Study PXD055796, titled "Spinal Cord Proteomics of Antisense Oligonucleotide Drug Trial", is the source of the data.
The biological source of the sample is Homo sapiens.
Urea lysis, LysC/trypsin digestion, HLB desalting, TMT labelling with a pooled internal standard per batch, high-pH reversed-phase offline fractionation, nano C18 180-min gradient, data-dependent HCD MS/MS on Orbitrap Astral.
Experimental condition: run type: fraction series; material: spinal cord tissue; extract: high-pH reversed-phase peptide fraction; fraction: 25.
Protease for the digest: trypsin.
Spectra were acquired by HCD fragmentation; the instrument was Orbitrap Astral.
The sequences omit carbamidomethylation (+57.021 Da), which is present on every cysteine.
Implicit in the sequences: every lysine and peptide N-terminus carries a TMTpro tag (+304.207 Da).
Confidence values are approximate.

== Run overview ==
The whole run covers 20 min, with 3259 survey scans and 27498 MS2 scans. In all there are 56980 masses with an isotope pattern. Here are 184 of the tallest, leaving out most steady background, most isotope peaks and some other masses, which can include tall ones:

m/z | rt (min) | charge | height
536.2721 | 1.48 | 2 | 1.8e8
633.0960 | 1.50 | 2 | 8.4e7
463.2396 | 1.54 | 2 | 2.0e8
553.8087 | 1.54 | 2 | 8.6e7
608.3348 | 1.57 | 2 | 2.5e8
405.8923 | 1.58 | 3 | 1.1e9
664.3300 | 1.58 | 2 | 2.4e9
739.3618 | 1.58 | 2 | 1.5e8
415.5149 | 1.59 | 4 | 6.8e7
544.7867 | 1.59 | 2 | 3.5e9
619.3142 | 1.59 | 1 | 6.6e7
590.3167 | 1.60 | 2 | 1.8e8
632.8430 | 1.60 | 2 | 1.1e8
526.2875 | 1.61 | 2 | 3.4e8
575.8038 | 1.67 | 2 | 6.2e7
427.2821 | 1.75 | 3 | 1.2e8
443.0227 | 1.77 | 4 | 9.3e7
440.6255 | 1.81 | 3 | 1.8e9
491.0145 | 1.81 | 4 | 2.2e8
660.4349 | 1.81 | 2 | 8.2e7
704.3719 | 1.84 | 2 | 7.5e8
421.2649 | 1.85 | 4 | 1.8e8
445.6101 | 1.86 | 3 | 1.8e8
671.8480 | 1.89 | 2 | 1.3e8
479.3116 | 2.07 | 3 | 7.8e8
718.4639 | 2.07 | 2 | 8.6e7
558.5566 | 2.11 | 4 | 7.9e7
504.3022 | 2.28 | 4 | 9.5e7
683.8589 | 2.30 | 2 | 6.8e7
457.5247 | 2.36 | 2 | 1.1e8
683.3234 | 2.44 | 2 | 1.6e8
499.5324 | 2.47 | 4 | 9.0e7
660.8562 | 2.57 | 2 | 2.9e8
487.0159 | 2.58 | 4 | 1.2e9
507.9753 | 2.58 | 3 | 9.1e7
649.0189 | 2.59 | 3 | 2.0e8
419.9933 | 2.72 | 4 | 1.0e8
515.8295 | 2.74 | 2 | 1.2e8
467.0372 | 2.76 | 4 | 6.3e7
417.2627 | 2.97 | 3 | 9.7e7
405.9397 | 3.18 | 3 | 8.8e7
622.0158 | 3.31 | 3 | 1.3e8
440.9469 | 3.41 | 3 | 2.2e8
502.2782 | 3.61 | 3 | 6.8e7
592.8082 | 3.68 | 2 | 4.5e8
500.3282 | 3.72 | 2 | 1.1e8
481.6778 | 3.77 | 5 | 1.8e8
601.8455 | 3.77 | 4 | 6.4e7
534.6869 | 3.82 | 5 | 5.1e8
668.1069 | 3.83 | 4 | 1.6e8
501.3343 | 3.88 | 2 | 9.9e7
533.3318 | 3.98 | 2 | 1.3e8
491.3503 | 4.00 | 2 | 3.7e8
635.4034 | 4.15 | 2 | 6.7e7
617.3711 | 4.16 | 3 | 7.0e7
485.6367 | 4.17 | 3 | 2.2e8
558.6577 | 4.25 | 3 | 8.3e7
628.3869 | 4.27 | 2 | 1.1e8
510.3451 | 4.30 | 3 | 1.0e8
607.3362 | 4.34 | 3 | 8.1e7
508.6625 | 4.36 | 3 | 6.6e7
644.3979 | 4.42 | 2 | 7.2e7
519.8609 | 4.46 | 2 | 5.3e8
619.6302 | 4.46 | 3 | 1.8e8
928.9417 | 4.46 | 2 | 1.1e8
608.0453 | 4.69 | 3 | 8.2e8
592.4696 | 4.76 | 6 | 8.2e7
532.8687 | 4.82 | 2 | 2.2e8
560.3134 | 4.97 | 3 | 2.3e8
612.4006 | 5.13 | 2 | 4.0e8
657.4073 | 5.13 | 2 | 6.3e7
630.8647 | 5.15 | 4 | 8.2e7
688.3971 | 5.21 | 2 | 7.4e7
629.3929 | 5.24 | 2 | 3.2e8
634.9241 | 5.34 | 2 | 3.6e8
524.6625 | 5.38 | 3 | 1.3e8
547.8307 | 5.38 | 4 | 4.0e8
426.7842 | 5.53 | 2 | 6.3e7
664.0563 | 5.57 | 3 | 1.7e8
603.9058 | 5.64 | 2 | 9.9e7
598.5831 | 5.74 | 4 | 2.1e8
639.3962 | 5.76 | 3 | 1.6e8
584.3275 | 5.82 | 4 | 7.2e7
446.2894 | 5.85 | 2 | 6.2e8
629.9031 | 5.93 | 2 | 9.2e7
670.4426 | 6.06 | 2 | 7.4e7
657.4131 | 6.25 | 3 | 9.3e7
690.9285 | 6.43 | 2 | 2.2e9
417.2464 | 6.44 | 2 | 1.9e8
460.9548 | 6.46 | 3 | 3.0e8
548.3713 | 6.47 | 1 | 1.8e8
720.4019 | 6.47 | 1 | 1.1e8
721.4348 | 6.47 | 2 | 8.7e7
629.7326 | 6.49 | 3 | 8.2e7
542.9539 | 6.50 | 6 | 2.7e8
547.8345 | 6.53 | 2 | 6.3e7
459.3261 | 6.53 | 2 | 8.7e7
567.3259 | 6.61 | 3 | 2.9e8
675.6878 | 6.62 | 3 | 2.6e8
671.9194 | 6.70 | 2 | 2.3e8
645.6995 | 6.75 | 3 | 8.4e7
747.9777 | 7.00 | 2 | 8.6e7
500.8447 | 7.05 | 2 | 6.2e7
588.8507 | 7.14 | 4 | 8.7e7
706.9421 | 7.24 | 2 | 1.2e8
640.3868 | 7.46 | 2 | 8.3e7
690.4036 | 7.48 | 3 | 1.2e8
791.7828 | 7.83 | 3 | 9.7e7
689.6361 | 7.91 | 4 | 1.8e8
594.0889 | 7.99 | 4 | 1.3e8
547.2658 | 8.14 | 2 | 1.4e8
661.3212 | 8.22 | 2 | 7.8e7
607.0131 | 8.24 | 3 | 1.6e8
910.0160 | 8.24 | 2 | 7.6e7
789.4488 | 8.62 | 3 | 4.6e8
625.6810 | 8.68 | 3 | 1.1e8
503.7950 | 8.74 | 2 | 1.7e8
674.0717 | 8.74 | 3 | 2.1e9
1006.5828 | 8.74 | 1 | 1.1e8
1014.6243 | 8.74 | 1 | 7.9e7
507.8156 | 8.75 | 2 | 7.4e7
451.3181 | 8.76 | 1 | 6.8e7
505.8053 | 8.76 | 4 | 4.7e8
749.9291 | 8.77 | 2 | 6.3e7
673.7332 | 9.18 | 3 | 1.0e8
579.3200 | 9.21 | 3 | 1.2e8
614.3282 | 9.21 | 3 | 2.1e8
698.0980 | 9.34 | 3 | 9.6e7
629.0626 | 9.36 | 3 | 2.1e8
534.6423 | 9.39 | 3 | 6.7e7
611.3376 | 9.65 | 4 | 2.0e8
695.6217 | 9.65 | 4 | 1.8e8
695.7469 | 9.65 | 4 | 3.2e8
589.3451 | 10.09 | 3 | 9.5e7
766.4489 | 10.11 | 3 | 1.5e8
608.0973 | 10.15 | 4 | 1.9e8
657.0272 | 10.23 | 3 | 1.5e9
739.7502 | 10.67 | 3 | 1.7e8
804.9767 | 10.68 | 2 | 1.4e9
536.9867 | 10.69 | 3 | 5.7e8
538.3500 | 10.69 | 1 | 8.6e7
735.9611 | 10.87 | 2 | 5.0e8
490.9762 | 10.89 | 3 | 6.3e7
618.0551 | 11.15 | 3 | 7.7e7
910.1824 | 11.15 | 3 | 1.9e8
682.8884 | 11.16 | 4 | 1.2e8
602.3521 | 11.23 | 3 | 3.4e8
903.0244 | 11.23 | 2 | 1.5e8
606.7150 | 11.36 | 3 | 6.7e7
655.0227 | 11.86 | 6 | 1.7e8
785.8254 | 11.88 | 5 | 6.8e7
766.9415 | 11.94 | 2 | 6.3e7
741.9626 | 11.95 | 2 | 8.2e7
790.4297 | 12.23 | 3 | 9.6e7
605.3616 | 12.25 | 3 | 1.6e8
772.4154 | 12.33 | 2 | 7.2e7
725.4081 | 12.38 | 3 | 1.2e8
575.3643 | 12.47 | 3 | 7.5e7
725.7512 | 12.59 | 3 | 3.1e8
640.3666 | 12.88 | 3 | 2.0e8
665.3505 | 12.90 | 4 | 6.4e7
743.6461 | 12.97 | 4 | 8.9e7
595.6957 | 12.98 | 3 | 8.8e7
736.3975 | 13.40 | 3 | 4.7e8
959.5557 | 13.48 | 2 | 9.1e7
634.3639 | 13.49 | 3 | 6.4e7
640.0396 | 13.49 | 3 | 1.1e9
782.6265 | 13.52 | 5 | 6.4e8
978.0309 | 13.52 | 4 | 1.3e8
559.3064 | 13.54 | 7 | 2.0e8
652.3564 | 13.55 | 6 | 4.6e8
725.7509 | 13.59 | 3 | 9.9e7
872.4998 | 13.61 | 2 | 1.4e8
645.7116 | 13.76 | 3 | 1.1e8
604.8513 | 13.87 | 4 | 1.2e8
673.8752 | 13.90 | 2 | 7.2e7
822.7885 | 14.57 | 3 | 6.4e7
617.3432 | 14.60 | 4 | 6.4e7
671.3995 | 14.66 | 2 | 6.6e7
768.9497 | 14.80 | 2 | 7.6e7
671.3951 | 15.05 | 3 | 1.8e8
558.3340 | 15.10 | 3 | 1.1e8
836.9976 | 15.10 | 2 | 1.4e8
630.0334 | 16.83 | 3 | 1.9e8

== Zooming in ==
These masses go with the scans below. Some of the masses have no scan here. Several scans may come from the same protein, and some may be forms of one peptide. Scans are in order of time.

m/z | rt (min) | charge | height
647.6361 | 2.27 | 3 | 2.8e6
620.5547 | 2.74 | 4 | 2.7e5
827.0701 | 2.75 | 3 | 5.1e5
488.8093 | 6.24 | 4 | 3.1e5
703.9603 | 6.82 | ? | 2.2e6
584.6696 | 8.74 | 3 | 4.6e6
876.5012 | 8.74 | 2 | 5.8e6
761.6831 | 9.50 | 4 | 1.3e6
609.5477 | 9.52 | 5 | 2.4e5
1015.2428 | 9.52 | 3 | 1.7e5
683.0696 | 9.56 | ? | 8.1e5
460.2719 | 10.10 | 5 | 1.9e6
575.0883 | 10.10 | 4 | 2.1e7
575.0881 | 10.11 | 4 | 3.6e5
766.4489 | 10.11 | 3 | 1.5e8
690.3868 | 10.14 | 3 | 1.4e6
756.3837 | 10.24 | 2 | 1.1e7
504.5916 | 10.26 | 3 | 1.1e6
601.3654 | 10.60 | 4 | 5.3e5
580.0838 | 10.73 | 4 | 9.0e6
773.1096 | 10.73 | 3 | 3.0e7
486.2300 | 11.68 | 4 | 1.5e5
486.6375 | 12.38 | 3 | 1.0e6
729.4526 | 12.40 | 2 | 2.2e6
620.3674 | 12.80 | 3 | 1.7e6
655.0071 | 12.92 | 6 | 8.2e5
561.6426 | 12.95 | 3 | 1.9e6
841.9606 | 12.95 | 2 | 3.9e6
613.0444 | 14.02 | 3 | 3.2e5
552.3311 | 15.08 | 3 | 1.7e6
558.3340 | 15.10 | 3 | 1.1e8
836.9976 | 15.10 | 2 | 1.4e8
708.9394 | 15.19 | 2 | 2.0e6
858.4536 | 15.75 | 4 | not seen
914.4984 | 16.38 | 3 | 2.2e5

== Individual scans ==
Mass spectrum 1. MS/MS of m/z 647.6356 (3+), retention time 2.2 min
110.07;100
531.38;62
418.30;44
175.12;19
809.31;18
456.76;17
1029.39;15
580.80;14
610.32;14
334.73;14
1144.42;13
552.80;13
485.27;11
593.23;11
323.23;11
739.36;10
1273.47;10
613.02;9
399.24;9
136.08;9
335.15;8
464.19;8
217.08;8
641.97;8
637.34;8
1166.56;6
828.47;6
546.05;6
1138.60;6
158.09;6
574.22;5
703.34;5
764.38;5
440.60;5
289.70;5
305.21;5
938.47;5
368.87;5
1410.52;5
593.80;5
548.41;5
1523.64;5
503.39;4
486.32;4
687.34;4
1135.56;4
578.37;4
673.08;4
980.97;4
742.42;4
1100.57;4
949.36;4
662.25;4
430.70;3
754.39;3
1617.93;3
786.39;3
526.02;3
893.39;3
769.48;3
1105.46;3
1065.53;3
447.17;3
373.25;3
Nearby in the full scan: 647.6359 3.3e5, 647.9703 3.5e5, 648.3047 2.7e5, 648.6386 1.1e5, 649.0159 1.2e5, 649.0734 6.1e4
Peptide: IIHEDGYSEEECR
Probability correct: 99%
Source protein: Guanine nucleotide-binding protein G(i) subunit alpha-2 (GNAI2, P04899)
Marked peaks: 110.07 H immonium, 136.08 Y immonium, 158.09 y1-NH3, 175.12 y1, 217.08 internal SE, 305.21 cleaved tag, 334.73 b3++, 335.15 y2, 399.24 b4++, 418.30 b1, 456.76 b5++, 464.19 y3, 485.27 b6++, 503.39 a2, 531.38 b2, 593.23 y4, 610.32 b8++, 739.36 b10++, 809.31 y6, 1029.39 y8, 1144.42 y9, 1273.47 y10, 1410.52 y11

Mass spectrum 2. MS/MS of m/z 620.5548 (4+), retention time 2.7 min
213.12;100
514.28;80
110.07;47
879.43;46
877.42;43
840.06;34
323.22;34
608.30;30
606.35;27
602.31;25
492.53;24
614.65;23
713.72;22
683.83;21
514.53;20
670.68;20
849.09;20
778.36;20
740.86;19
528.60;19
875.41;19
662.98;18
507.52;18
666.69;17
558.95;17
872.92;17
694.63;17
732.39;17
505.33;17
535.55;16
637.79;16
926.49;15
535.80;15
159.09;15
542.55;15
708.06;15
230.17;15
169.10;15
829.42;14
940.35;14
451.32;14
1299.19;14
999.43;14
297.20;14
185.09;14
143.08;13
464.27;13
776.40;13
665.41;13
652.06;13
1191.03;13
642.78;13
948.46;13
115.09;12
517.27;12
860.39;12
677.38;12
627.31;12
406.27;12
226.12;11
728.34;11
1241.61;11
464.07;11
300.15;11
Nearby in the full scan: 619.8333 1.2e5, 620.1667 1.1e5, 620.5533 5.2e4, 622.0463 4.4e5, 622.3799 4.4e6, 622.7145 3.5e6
Peptide: TEAASDPQHPAASEGAAAAAASPP
Probability correct: 90%
Source protein: Synaptic vesicle membrane protein VAT-1 homolog (VAT1, Q99536)
Marked peaks: 110.07 H immonium, 213.12 y2, 300.15 y3, 406.27 b1, 606.35 b3, 677.38 b4, 740.86 b12++, 877.42 b15++, 879.43 b6, 948.46 b17++, 1241.61 b9

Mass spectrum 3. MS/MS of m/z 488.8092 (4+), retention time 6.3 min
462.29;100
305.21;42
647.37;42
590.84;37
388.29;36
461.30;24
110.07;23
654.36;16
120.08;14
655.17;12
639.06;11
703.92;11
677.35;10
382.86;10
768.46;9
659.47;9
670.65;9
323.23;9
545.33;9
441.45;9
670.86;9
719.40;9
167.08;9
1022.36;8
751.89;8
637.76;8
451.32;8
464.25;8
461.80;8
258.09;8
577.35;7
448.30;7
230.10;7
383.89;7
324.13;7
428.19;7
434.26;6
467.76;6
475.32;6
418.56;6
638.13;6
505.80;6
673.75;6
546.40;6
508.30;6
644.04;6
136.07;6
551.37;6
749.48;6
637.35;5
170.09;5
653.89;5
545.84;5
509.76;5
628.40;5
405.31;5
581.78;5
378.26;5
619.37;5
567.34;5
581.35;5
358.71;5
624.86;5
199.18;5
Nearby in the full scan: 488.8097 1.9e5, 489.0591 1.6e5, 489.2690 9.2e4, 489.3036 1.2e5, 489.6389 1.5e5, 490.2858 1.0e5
Peptide: not identified

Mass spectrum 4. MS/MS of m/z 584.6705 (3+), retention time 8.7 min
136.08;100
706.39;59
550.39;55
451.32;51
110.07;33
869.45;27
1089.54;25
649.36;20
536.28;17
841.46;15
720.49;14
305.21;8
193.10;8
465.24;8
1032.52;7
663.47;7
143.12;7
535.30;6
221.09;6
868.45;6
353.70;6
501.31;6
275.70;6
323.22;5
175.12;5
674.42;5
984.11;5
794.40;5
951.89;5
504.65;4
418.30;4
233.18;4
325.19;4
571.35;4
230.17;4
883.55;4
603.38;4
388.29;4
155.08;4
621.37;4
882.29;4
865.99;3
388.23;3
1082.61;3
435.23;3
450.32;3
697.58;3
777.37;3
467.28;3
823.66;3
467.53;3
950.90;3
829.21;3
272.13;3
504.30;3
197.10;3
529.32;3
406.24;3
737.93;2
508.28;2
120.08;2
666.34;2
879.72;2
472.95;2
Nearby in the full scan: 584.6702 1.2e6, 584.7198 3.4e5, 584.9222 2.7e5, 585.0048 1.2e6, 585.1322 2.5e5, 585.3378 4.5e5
Peptide: CALGYYGIVK
Probability correct: 99%
Source protein: Laminin subunit alpha-2 (LAMA2, P24043)
Marked peaks: 136.08 Y immonium, 193.10 internal GY-CO, 221.09 internal GY, 275.70 y2++, 305.21 cleaved tag, 451.32 y1, 465.24 b1, 508.28 a2, 536.28 b2, 550.39 y2, 621.37 a3, 649.36 b3, 663.47 y3, 706.39 b4, 720.49 y4, 841.46 a5, 869.45 b5, 883.55 y5, 1032.52 b6, 1089.54 b7

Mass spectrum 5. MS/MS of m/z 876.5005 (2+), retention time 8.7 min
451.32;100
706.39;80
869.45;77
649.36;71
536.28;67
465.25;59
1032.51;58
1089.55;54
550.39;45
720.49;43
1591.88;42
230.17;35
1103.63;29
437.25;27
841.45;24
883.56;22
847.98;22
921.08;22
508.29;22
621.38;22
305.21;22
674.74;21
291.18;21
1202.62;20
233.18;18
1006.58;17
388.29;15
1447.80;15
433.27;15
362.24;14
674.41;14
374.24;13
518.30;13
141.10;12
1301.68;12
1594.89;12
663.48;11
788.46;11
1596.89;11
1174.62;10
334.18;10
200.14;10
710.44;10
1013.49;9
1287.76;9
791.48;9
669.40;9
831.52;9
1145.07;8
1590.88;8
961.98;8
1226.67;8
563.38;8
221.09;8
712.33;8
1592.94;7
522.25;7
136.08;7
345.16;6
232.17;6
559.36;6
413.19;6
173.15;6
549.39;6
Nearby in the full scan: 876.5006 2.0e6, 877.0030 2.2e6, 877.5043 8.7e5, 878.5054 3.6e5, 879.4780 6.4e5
The same neutral mass as scan 4, in a different charge state and at about the same time. Recurring here: scan 4's b5, b6, b7, y1, y2, y3, y4 and y5.
Peptide: CALGYYGIVK
Probability correct: 99%
Source protein: Laminin subunit alpha-2 (LAMA2, P24043)
Marked peaks: 136.08 Y immonium, 221.09 internal GY, 305.21 cleaved tag, 334.18 internal LGY, 437.25 a1, 451.32 y1, 465.25 b1, 508.29 a2, 536.28 b2, 550.39 y2, 621.38 a3, 649.36 b3, 663.48 y3, 706.39 b4, 720.49 y4, 841.45 a5, 869.45 b5, 883.56 y5, 1032.51 b6, 1089.55 b7, 1103.63 y7, 1174.62 a8, 1202.62 b8, 1287.76 y9, 1301.68 b9

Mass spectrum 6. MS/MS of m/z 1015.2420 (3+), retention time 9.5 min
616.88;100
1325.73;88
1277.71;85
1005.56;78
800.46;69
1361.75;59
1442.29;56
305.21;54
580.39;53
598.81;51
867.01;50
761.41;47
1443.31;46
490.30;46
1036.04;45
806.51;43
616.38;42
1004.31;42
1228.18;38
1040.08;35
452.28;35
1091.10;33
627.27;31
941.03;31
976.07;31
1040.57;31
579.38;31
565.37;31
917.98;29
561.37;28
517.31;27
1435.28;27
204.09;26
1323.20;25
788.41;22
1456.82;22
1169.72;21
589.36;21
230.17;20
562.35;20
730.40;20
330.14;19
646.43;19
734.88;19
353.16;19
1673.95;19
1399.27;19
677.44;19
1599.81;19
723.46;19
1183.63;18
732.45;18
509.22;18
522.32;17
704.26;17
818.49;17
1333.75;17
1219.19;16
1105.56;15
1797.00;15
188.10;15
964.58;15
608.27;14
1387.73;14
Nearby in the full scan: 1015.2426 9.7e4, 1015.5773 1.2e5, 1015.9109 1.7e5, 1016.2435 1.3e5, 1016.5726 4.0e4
Peptide: ANVPNKVIQCFAETGQVQK
Probability correct: 99%
Source protein: Clathrin heavy chain 1 (CLTC, Q00610)
Marked peaks: 305.21 cleaved tag, 490.30 b2, 561.37 a3, 562.35 y2-NH3, 579.38 y2, 589.36 b3, 616.88 b6++, 646.43 internal NKV, 800.46 b5, 806.51 y4, 867.01 b10++, 964.58 y6, 976.07 b12++, 1040.57 b13++, 1091.10 b14++, 1183.63 b16++, 1219.19 y16-H2O++, 1228.18 y16++, 1277.71 y17++, 1325.73 y18-H2O++, 1599.81 y11

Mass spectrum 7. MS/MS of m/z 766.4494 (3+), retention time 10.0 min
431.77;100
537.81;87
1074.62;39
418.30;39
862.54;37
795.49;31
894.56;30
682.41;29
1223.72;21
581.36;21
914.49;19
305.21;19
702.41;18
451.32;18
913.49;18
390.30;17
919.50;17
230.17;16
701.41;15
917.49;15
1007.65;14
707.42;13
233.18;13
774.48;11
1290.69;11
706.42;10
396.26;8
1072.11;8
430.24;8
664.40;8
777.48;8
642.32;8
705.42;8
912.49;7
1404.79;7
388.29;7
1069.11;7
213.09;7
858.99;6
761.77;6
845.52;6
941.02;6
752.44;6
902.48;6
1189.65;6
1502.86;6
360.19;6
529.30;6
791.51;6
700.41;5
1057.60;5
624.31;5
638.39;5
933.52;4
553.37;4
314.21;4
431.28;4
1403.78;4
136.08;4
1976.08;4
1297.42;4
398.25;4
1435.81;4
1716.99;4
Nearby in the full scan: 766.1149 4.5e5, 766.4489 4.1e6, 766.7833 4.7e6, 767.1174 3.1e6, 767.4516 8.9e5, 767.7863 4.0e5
Peptide: LYTLVLTDPDAPSRK
Probability correct: 99%
Source protein: Phosphatidylethanolamine-binding protein 1 (PEBP1, P30086)
Marked peaks: 136.08 Y immonium, 213.09 internal DP, 305.21 cleaved tag, 314.21 internal TLV, 390.30 a1, 396.26 y4++, 418.30 b1, 431.77 y5++, 451.32 y1, 529.30 y7-NH3++, 537.81 y7++, 553.37 a2, 581.36 b2, 624.31 internal PDAPSR, 664.40 b3-H2O, 682.41 b3, 774.48 y4-NH3, 777.48 b4-H2O, 791.51 y4, 795.49 b4, 845.52 y5-NH3, 858.99 y13++, 862.54 y5, 894.56 b5, 1007.65 b6, 1057.60 y7-NH3, 1074.62 y7, 1189.65 y8, 1223.72 b8, 1290.69 y9, 1403.78 y10, 1435.81 b10, 1502.86 y11, 1716.99 y13

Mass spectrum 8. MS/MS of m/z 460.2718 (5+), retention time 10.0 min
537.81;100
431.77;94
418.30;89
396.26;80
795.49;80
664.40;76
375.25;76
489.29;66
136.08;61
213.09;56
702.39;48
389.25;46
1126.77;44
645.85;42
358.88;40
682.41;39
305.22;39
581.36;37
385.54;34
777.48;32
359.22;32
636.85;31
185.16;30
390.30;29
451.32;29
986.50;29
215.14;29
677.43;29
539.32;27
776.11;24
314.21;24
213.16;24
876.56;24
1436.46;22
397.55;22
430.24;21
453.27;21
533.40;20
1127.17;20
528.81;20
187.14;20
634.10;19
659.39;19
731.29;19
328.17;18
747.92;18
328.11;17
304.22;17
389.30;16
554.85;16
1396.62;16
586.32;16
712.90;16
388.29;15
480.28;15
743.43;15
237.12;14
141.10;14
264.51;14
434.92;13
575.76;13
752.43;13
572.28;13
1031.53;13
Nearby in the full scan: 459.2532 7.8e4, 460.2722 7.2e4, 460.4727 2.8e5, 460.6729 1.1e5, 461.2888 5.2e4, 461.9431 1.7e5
The same neutral mass as scan 7, at another charge and at about the same time. The peaks in common include that scan's b1, b2, b3, b4, y1, y4++, y5++ and y7++.
Peptide: LYTLVLTDPDAPSRK
Probability correct: 99%
Source protein: Phosphatidylethanolamine-binding protein 1 (PEBP1, P30086)
Marked peaks: 136.08 Y immonium, 185.16 internal LV-CO, 187.14 internal TL-CO, 213.09 internal DP, 213.16 internal LV, 215.14 internal TL, 264.51 y4+++, 314.21 internal TLV, 328.11 internal DPD, 358.88 y7+++, 390.30 a1, 396.26 y4++, 418.30 b1, 431.77 y5++, 451.32 y1, 480.28 y6-H2O++, 489.29 y6++, 528.81 y7-H2O++, 537.81 y7++, 539.32 y12+++, 581.36 b2, 586.32 y8-H2O++, 636.85 y9-H2O++, 645.85 y9++, 664.40 b3-H2O, 677.43 y3-NH3, 682.41 b3, 702.39 y10++, 743.43 y11-NH3++, 777.48 b4-H2O, 795.49 b4, 876.56 b5-H2O

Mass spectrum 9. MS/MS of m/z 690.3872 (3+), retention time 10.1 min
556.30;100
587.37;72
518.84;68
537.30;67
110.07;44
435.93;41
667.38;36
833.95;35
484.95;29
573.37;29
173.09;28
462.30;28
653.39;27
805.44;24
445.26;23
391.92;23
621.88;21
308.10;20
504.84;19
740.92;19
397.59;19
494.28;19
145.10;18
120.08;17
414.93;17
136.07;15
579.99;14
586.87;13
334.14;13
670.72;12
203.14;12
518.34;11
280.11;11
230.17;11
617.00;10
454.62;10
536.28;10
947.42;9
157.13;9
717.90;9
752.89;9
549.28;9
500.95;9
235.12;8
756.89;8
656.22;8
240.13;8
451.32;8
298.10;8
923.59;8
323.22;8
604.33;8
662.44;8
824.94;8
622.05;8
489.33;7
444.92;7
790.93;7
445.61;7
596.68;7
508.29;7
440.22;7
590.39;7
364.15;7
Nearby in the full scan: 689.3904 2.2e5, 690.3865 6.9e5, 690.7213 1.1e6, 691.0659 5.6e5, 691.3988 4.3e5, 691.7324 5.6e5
Peptide: KWIHCFEGVTAI
Probability correct: 99%
Source protein: Guanine nucleotide-binding protein G(i) subunit alpha-2 (GNAI2, P04899) (or a close relative)
Marked peaks: 110.07 H immonium, 120.08 F immonium, 203.14 y2, 334.14 internal FEG, 462.30 b2++, 518.84 b3++, 587.37 b4++, 667.38 b5++, 740.92 b6++, 805.44 b7++, 824.94 b8-H2O++, 833.95 b8++, 923.59 b2

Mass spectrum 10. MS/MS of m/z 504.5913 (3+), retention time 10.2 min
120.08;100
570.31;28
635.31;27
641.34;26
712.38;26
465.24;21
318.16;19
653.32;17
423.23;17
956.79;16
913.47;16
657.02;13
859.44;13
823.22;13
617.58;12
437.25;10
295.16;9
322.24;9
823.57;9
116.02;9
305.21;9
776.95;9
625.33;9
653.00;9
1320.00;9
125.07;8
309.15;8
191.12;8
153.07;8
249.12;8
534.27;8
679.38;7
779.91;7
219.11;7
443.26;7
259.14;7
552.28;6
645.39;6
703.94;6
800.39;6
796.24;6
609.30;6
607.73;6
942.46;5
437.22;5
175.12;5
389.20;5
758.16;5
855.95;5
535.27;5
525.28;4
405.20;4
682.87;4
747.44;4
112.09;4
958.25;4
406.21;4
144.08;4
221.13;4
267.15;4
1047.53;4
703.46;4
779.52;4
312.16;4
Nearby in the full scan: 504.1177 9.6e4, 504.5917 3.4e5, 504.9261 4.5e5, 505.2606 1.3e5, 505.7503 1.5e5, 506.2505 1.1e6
Peptide: CSTFAAFFTR
Probability correct: 99%
Source protein: Transketolase (TKT, P29401)
Marked peaks: 112.09 R-NH3 immonium, 120.08 F immonium, 175.12 y1, 191.12 internal FA-CO, 219.11 internal FA, 221.13 internal TF-CO, 249.12 internal TF, 259.14 y2-NH3, 305.21 cleaved tag, 312.16 y5-H2O++, 406.21 y3-NH3, 423.23 y3, 437.22 internal FAAF, 437.25 a1, 465.24 b1, 534.27 b2-H2O, 552.28 b2, 570.31 y4, 625.33 a3, 635.31 b3-H2O, 641.34 y5, 653.32 b3, 712.38 y6, 800.39 b4, 859.44 y7, 942.46 b6, 1047.53 y9

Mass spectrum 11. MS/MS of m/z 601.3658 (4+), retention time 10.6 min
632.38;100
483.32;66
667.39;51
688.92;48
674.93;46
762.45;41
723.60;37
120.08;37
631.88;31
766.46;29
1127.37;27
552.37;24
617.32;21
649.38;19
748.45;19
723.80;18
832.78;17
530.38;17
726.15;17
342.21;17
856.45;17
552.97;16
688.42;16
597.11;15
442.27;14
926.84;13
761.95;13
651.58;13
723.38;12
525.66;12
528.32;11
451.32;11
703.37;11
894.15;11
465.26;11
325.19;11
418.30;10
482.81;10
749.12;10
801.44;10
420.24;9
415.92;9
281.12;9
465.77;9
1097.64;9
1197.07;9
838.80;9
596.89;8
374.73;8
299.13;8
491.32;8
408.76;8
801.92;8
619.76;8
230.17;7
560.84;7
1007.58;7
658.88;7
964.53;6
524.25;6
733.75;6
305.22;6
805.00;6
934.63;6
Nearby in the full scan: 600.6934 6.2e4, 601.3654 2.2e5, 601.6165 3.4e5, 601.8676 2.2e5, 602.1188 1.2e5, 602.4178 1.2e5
Peptide: DLKPSNIFLVDTK
Probability correct: 99%
Source protein: Interferon-induced, double-stranded RNA-activated protein kinase (EIF2AK2, P19525)
Marked peaks: 120.08 F immonium, 281.12 internal PSN-H2O, 299.13 internal PSN, 325.19 y3-H2O++, 374.73 y4-H2O++, 420.24 b1, 451.32 y1, 483.32 b3++, 552.37 y2, 597.11 precursor-NH3++++, 632.38 b6++, 649.38 y3-H2O, 667.39 y3, 688.92 b7++, 748.45 y4-H2O, 762.45 b8++, 766.46 y4

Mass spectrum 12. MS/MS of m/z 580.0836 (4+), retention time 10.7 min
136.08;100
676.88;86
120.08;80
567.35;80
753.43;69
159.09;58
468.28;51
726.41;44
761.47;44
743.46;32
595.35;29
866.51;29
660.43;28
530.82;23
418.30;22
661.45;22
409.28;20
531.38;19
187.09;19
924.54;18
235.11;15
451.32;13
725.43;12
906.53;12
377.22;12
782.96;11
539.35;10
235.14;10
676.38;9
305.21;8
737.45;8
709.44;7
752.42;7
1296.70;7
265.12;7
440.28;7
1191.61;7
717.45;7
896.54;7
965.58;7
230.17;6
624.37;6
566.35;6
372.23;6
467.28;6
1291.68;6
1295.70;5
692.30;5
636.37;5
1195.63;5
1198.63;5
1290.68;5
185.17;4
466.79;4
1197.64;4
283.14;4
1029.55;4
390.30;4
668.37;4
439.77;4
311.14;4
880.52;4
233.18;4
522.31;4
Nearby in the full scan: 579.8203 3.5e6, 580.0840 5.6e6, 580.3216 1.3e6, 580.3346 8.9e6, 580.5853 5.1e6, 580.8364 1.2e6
Peptide: YVWLVYEQDRPLK
Probability correct: 99%
Source protein: Phosphatidylethanolamine-binding protein 1 (PEBP1, P30086)
Marked peaks: 136.08 Y immonium, 159.09 W immonium, 305.21 cleaved tag, 409.28 y4++, 440.28 a1, 451.32 y1, 466.79 y5++, 468.28 b1, 522.31 y10+++, 530.82 y6++, 539.35 a2, 567.35 b2, 595.35 y7++, 661.45 y3, 668.37 y8-NH3++, 676.88 y8++, 725.43 a3, 726.41 y9++, 753.43 b3, 782.96 y10++, 866.51 b4, 965.58 b5

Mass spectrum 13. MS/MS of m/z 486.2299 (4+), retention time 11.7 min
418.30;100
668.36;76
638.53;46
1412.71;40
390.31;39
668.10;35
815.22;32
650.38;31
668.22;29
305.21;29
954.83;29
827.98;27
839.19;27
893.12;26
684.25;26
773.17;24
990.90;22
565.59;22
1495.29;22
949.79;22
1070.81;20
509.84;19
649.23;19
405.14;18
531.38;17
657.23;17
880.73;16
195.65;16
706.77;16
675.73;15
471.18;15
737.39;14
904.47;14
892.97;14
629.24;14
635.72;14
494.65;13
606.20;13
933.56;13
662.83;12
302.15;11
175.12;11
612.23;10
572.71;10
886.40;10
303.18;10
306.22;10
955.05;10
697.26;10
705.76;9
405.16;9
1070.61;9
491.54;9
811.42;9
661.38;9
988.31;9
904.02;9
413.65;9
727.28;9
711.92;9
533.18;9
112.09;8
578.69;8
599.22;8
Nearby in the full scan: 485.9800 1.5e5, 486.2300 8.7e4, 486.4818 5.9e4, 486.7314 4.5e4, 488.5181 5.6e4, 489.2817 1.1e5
Peptide: IIHEDGYSEEECR with an M+1 precursor
Probability correct: 40%
Other possibilities: none of these [60%]
Source protein: Guanine nucleotide-binding protein G(i) subunit alpha-2 (GNAI2, P04899), if the peptide is right
Marked peaks: 112.09 R-NH3 immonium, 175.12 y1, 305.21 cleaved tag, 390.31 a1, 405.16 y6++, 418.30 b1, 531.38 b2, 572.71 y9++, 697.26 y11-NH3++, 705.76 y11++

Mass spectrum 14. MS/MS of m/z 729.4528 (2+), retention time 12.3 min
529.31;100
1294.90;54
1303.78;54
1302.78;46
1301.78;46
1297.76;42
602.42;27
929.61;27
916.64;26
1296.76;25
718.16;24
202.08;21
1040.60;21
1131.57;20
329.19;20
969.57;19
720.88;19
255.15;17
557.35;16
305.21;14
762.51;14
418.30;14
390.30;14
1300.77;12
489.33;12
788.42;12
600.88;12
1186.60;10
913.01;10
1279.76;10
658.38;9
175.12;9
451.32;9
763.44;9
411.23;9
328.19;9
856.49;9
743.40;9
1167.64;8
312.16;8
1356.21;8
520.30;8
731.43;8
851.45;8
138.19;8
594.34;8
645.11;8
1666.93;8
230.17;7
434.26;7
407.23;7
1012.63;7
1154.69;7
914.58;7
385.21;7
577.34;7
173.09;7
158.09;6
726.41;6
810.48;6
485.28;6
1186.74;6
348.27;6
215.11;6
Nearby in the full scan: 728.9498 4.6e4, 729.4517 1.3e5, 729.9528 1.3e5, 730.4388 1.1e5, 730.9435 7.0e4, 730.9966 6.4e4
Peptide: LALLVDTVGPR
Probability correct: 99%
Source protein: Carboxypeptidase Q (CPQ, Q9Y646)
Marked peaks: 158.09 y1-NH3, 175.12 y1, 255.15 y2-NH3, 305.21 cleaved tag, 312.16 y3-NH3, 328.19 internal LVD, 329.19 y3, 390.30 a1, 411.23 y4-NH3, 418.30 b1, 489.33 b2, 529.31 y5, 602.42 b3, 743.40 y7, 856.49 y8, 929.61 b6, 969.57 y9, 1012.63 b7-H2O, 1040.60 y10, 1186.74 b9

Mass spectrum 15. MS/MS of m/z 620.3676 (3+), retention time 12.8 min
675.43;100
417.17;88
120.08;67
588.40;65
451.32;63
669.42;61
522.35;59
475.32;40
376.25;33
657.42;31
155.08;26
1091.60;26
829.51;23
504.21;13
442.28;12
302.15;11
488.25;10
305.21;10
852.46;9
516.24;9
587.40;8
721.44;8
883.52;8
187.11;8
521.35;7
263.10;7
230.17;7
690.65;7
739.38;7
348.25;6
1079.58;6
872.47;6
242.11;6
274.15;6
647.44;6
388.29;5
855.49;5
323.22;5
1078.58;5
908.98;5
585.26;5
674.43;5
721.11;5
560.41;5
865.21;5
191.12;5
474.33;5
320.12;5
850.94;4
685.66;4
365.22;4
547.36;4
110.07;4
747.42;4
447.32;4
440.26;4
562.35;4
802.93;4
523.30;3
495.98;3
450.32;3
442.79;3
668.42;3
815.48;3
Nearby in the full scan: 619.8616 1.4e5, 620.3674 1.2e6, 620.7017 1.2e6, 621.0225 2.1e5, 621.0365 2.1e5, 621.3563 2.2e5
Peptide: AVISPGFDVFAK
Probability correct: 99%
Source protein: Complement C2 (C2, P06681)
Marked peaks: 120.08 F immonium, 155.08 internal PG, 242.11 internal SPG, 263.10 internal FD, 302.15 internal PGF, 305.21 cleaved tag, 320.12 internal GFD, 348.25 a1, 376.25 b1, 417.17 internal PGFD, 447.32 a2, 451.32 y1, 475.32 b2, 516.24 internal PGFDV, 522.35 y2, 560.41 a3, 588.40 b3, 647.44 a4, 657.42 b4-H2O, 669.42 y3, 675.43 b4, 829.51 b6, 883.52 y5, 1091.60 b8

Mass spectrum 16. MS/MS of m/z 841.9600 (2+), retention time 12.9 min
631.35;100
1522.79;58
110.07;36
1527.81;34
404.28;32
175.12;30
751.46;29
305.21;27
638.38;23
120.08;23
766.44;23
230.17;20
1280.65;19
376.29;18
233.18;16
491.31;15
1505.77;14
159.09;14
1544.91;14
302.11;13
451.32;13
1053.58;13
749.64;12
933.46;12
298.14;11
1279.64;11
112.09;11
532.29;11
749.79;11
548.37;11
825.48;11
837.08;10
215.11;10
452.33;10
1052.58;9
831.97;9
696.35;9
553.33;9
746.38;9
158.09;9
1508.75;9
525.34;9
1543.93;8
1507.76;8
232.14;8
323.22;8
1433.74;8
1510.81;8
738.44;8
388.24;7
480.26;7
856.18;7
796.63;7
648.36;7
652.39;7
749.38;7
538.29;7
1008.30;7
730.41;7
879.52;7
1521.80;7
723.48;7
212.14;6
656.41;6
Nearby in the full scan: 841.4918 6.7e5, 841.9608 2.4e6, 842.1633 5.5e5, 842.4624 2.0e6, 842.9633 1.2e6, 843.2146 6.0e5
Peptide: VSFLWDVGSGVGR
Probability correct: 99%
Source protein: Laminin subunit alpha-2 (LAMA2, P24043)
Marked peaks: 112.09 R-NH3 immonium, 120.08 F immonium, 158.09 y1-NH3, 159.09 W immonium, 175.12 y1, 215.11 y2-NH3, 232.14 y2, 305.21 cleaved tag, 376.29 a1, 388.24 y4, 404.28 b1, 491.31 b2, 631.35 y7, 638.38 b3, 746.38 y8, 751.46 b4, 1052.58 b6, 1279.64 y12

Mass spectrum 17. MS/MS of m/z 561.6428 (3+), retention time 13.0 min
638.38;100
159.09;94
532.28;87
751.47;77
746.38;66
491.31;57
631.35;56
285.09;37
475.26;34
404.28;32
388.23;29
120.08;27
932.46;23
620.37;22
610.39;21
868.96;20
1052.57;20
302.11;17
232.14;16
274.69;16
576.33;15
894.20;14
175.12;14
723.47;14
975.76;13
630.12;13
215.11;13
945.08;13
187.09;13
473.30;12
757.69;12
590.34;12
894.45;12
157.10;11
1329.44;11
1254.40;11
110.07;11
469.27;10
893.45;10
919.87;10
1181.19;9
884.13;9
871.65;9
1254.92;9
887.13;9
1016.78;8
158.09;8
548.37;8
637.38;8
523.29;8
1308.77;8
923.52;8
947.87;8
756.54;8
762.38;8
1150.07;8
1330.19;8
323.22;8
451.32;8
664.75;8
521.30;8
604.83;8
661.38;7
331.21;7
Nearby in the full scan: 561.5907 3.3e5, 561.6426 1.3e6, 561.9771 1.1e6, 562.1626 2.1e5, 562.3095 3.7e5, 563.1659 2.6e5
The same neutral mass as scan 16, in a different charge state and at about the same time. Recurring here: scan 16's b3, b4, b6, y1, y2, y4, y7 and y8.
Peptide: VSFLWDVGSGVGR
Probability correct: 99%
Source protein: Laminin subunit alpha-2 (LAMA2, P24043)
Marked peaks: 120.08 F immonium, 157.10 internal VG, 158.09 y1-NH3, 159.09 W immonium, 175.12 y1, 215.11 y2-NH3, 232.14 y2, 302.11 internal WD, 331.21 y3, 388.23 y4, 404.28 b1, 473.30 b2-H2O, 475.26 y5, 491.31 b2, 532.28 y6, 610.39 a3, 620.37 b3-H2O, 631.35 y7, 638.38 b3, 723.47 a4, 746.38 y8, 751.47 b4, 932.46 y9, 1052.57 b6

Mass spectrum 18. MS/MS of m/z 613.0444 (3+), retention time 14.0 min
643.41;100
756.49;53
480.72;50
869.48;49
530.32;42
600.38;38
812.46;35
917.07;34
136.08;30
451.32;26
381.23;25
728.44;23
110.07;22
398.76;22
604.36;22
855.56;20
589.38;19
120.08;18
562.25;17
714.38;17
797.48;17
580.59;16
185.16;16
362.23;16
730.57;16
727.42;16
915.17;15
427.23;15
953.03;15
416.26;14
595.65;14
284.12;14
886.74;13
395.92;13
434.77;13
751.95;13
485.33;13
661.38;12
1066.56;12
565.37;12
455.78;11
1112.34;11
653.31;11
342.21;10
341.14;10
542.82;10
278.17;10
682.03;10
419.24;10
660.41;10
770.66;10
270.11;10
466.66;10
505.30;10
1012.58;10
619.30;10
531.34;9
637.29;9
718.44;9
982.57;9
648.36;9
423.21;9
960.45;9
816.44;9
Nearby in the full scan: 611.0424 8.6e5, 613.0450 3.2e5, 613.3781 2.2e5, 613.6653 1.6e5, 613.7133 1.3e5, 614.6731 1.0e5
Peptide: GPALLVLGPDAIQLR
Probability correct: 99%
Source protein: Docking protein 3 (DOK3, Q7L591)
Marked peaks: 270.11 internal GPD, 284.12 internal PDA, 341.14 internal GPDA, 362.23 b1, 416.26 y3, 530.32 b3, 600.38 y5, 643.41 b4, 756.49 b5, 812.46 y7, 855.56 b6, 869.48 y8, 982.57 y9

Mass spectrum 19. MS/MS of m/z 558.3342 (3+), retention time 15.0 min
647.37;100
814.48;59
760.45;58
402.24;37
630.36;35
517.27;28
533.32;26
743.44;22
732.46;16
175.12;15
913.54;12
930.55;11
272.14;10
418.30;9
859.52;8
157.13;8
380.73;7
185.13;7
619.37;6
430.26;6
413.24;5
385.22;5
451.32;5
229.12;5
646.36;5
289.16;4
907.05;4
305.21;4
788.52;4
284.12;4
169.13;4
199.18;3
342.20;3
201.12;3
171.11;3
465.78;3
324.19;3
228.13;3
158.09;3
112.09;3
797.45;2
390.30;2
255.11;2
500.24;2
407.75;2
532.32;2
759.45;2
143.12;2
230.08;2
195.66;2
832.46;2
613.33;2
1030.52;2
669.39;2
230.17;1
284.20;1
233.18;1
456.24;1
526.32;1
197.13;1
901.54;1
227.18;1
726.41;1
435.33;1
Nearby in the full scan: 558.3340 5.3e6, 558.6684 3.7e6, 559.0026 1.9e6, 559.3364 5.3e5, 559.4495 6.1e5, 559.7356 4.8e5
Peptide: LDNLVAILDINR
Probability correct: 99%
Source protein: Transketolase (TKT, P29401)
Marked peaks: 112.09 R-NH3 immonium, 143.12 internal VA-CO, 157.13 internal AI-CO, 158.09 y1-NH3, 171.11 internal VA, 175.12 y1, 185.13 internal AI, 199.18 internal IL-CO, 201.12 internal LD-CO, 227.18 internal IL, 228.13 internal NL, 229.12 internal LD, 230.08 internal DN, 272.14 y2-NH3, 284.20 internal LVA, 289.16 y2, 305.21 cleaved tag, 342.20 internal ILD, 385.22 y3-NH3, 390.30 a1, 402.24 y3, 413.24 internal AILD, 418.30 b1, 456.24 internal LDIN, 500.24 y4-NH3, 517.27 y4, 533.32 b2, 613.33 y5-NH3, 619.37 a3, 630.36 y5, 647.37 b3, 726.41 y6-NH3, 732.46 a4, 743.44 y6, 760.45 b4, 797.45 y7-NH3, 814.48 y7, 859.52 b5, 913.54 y8, 930.55 b6

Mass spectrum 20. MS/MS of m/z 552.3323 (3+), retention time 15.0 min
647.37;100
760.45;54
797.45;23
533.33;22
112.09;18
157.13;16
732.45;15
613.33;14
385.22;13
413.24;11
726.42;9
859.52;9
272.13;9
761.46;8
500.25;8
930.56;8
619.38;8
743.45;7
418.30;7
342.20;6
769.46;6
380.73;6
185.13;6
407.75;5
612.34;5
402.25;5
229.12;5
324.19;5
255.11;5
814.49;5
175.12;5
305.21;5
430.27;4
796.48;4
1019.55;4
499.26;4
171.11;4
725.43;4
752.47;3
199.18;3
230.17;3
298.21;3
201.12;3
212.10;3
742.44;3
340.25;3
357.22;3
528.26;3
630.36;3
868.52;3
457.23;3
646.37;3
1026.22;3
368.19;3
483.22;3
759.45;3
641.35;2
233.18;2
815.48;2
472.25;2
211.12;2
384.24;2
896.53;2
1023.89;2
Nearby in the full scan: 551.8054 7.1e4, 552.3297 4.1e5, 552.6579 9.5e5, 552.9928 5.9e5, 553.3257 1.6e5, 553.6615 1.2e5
Relative to scan 19, this peptide measures about 18.01 Da lighter. Recurring here: that scan's b1, b2, b3, b4, b5, b6, y1 and y3. Moved by the same mass: scan 19's y4 to 499.26, y5 to 612.34, y6 to 725.43.
Peptide: LDNLVAILD(-18.01)INR
Probability correct: 85%
Other possibilities: none of these [15%]
Source protein: Transketolase (TKT, P29401)
Marked peaks: 112.09 R-NH3 immonium, 157.13 internal AI-CO, 171.11 internal VA, 175.12 y1, 185.13 internal AI, 272.13 y2-NH3, 298.21 internal AIL, 305.21 cleaved tag, 384.24 y3-H2O, 385.22 y3-NH3, 402.25 y3, 418.30 b1, 499.26 y4, 533.33 b2, 612.34 y5, 619.38 a3, 647.37 b3, 725.43 y6, 732.45 a4, 742.44 b4-H2O, 760.45 b4, 859.52 b5, 930.56 b6

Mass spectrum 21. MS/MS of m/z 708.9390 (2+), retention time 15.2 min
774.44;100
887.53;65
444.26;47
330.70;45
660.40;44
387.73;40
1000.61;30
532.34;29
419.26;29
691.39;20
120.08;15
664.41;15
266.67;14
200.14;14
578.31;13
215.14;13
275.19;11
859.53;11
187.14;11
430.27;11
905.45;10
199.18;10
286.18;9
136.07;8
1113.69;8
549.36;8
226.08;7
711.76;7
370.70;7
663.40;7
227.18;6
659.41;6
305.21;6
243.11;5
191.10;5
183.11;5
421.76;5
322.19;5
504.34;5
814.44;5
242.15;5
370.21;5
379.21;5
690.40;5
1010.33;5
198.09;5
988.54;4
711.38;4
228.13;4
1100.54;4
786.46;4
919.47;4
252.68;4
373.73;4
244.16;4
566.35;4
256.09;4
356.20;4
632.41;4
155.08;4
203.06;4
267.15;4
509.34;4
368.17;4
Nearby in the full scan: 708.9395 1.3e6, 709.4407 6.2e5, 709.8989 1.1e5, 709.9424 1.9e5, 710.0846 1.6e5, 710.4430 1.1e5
Peptide: NLQNLLILTA
Probability correct: 99%
Source protein: Clathrin heavy chain 1 (CLTC, Q00610) (or a close relative)
Marked peaks: 187.14 internal LT-CO, 191.10 y2, 199.18 internal LL-CO, 200.14 internal NL-CO, 215.14 internal LT, 227.18 internal LL, 228.13 internal NL, 242.15 internal LQ, 243.11 internal QN, 286.18 y3-H2O, 305.21 cleaved tag, 419.26 b1, 504.34 a2, 532.34 b2, 632.41 a3, 660.40 b3, 774.44 b4, 859.53 a5, 887.53 b5, 1000.61 b6, 1113.69 b7

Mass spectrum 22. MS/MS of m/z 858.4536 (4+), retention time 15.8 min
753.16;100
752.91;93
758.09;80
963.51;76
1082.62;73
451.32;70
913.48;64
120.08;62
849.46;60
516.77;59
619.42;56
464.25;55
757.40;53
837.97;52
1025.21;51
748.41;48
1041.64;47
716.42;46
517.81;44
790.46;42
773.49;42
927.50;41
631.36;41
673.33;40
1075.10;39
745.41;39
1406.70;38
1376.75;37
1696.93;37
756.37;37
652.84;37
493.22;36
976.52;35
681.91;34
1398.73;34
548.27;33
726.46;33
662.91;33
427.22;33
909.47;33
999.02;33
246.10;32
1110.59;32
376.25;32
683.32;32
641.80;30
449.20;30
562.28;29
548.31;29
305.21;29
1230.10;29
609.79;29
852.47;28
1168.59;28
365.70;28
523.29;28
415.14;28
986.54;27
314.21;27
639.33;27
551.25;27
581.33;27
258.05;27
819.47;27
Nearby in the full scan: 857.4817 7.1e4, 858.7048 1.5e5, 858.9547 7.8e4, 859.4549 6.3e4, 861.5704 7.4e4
Peptide: ENSTLNCASFTAGIVEAVLTHSGFPAK with an M+1 precursor
Probability correct: 80%
Other possibilities: none of these [20%]
Source protein: Trafficking protein particle complex subunit 5 (TRAPPC5, Q8IUR0), if the peptide is right
Marked peaks: 120.08 F immonium, 305.21 cleaved tag, 451.32 y1, 548.31 b2, 619.42 y3, 631.36 y9++, 716.42 y11++, 849.46 b5, 963.51 b6, 1075.10 y18++

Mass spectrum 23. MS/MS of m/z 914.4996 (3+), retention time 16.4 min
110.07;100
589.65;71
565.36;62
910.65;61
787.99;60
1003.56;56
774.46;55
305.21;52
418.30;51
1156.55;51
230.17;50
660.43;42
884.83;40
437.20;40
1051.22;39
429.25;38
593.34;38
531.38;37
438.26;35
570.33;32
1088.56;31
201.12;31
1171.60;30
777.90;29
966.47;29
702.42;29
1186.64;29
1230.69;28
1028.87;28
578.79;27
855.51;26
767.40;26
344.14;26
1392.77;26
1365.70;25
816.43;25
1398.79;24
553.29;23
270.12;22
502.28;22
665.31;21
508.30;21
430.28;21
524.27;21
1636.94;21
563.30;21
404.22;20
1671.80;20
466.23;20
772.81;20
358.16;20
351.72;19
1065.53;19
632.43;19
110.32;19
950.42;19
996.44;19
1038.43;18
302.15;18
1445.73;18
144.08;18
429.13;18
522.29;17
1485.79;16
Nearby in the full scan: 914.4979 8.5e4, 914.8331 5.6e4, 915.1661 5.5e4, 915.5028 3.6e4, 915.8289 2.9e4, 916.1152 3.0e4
Peptide: ILEDLDSLGVLICYMHNK
Probability correct: 90%
Source protein: Acyl-coenzyme A thioesterase 9, mitochondrial (ACOT9, Q9Y305)
Marked peaks: 110.07 H immonium, 305.21 cleaved tag, 344.14 internal DLD, 351.72 y3++, 358.16 internal LED, 418.30 b1, 531.38 b2, 565.36 y2, 578.79 y6++, 632.43 a3, 660.43 b3, 702.42 y3, 816.43 y4-NH3, 1003.56 b6, 1156.55 y6, 1365.70 y8-NH3

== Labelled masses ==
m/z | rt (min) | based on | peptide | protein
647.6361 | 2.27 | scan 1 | IIHEDGYSEEECR | GNAI2
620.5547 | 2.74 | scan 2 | TEAASDPQHPAASEGAAAAAASPP | VAT1
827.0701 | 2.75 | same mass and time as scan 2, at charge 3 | TEAASDPQHPAASEGAAAAAASPP | VAT1
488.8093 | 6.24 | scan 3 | unlabelled | -
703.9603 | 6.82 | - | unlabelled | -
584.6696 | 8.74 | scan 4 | CALGYYGIVK | LAMA2
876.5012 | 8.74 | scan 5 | CALGYYGIVK | LAMA2
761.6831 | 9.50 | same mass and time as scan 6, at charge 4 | ANVPNKVIQCFAETGQVQK | CLTC
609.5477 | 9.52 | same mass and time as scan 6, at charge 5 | ANVPNKVIQCFAETGQVQK | CLTC
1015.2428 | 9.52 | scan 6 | ANVPNKVIQCFAETGQVQK | CLTC
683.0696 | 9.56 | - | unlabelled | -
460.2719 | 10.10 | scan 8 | LYTLVLTDPDAPSRK | PEBP1
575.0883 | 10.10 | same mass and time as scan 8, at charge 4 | LYTLVLTDPDAPSRK | PEBP1
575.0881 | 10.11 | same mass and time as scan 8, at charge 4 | LYTLVLTDPDAPSRK | PEBP1
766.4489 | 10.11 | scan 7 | LYTLVLTDPDAPSRK | PEBP1
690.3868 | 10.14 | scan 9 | KWIHCFEGVTAI | GNAI2 (or a close relative)
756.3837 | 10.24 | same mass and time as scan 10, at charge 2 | CSTFAAFFTR | TKT
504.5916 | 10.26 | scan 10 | CSTFAAFFTR | TKT
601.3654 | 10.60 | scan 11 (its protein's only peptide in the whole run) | DLKPSNIFLVDTK | EIF2AK2 (rests on one peptide)
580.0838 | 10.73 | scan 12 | YVWLVYEQDRPLK | PEBP1
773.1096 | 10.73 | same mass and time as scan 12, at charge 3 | YVWLVYEQDRPLK | PEBP1
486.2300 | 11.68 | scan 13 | IIHEDGYSEEECR with an M+1 precursor (only a guess) | GNAI2, if the peptide is right
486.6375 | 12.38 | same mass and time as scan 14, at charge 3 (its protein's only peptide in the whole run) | LALLVDTVGPR | CPQ (rests on one peptide)
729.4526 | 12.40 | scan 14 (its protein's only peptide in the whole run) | LALLVDTVGPR | CPQ (rests on one peptide)
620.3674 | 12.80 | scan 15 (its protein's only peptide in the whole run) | AVISPGFDVFAK | C2 (rests on one peptide)
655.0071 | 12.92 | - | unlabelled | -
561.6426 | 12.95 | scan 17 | VSFLWDVGSGVGR | LAMA2
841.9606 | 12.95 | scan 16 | VSFLWDVGSGVGR | LAMA2
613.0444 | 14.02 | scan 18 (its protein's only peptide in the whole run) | GPALLVLGPDAIQLR | DOK3 (rests on one peptide)
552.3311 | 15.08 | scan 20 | LDNLVAILD(-18.01)INR | TKT
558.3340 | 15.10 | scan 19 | LDNLVAILDINR | TKT
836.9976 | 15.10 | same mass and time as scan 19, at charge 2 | LDNLVAILDINR | TKT
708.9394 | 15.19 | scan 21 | NLQNLLILTA | CLTC (or a close relative)
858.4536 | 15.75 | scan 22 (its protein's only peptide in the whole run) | ENSTLNCASFTAGIVEAVLTHSGFPAK with an M+1 precursor (uncertain) | TRAPPC5, if the peptide is right (rests on one peptide)
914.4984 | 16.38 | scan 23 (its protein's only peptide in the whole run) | ILEDLDSLGVLICYMHNK | ACOT9 (rests on one peptide)

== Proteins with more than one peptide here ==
- Scans 1 and 9: 2 peptides of Guanine nucleotide-binding protein G(i) subunit alpha-2 (GNAI2, P04899). These scans cover residues 55-67 and 211-222 of its 355 residues. 1 of the peptides could also come from a close relative. Scan 13 may belong here too.
- Scans 4, 5, 16 and 17: 2 peptides of Laminin subunit alpha-2 (LAMA2, P24043). These scans cover residues 1451-1460 and 2204-2216 of its 3122 residues.
- Scans 6 and 21: 2 peptides of Clathrin heavy chain 1 (CLTC, Q00610). These scans cover residues 482-500 and 1023-1032 of its 1675 residues. 1 of the peptides could also come from a close relative.
- Scans 7, 8 and 12: 2 peptides of Phosphatidylethanolamine-binding protein 1 (PEBP1, P30086). These scans cover residues 63-77 and 120-132 of its 187 residues.
- Scans 10, 19 and 20: 2 peptides of Transketolase (TKT, P29401). These scans cover residues 175-186 and 386-395 of its 623 residues.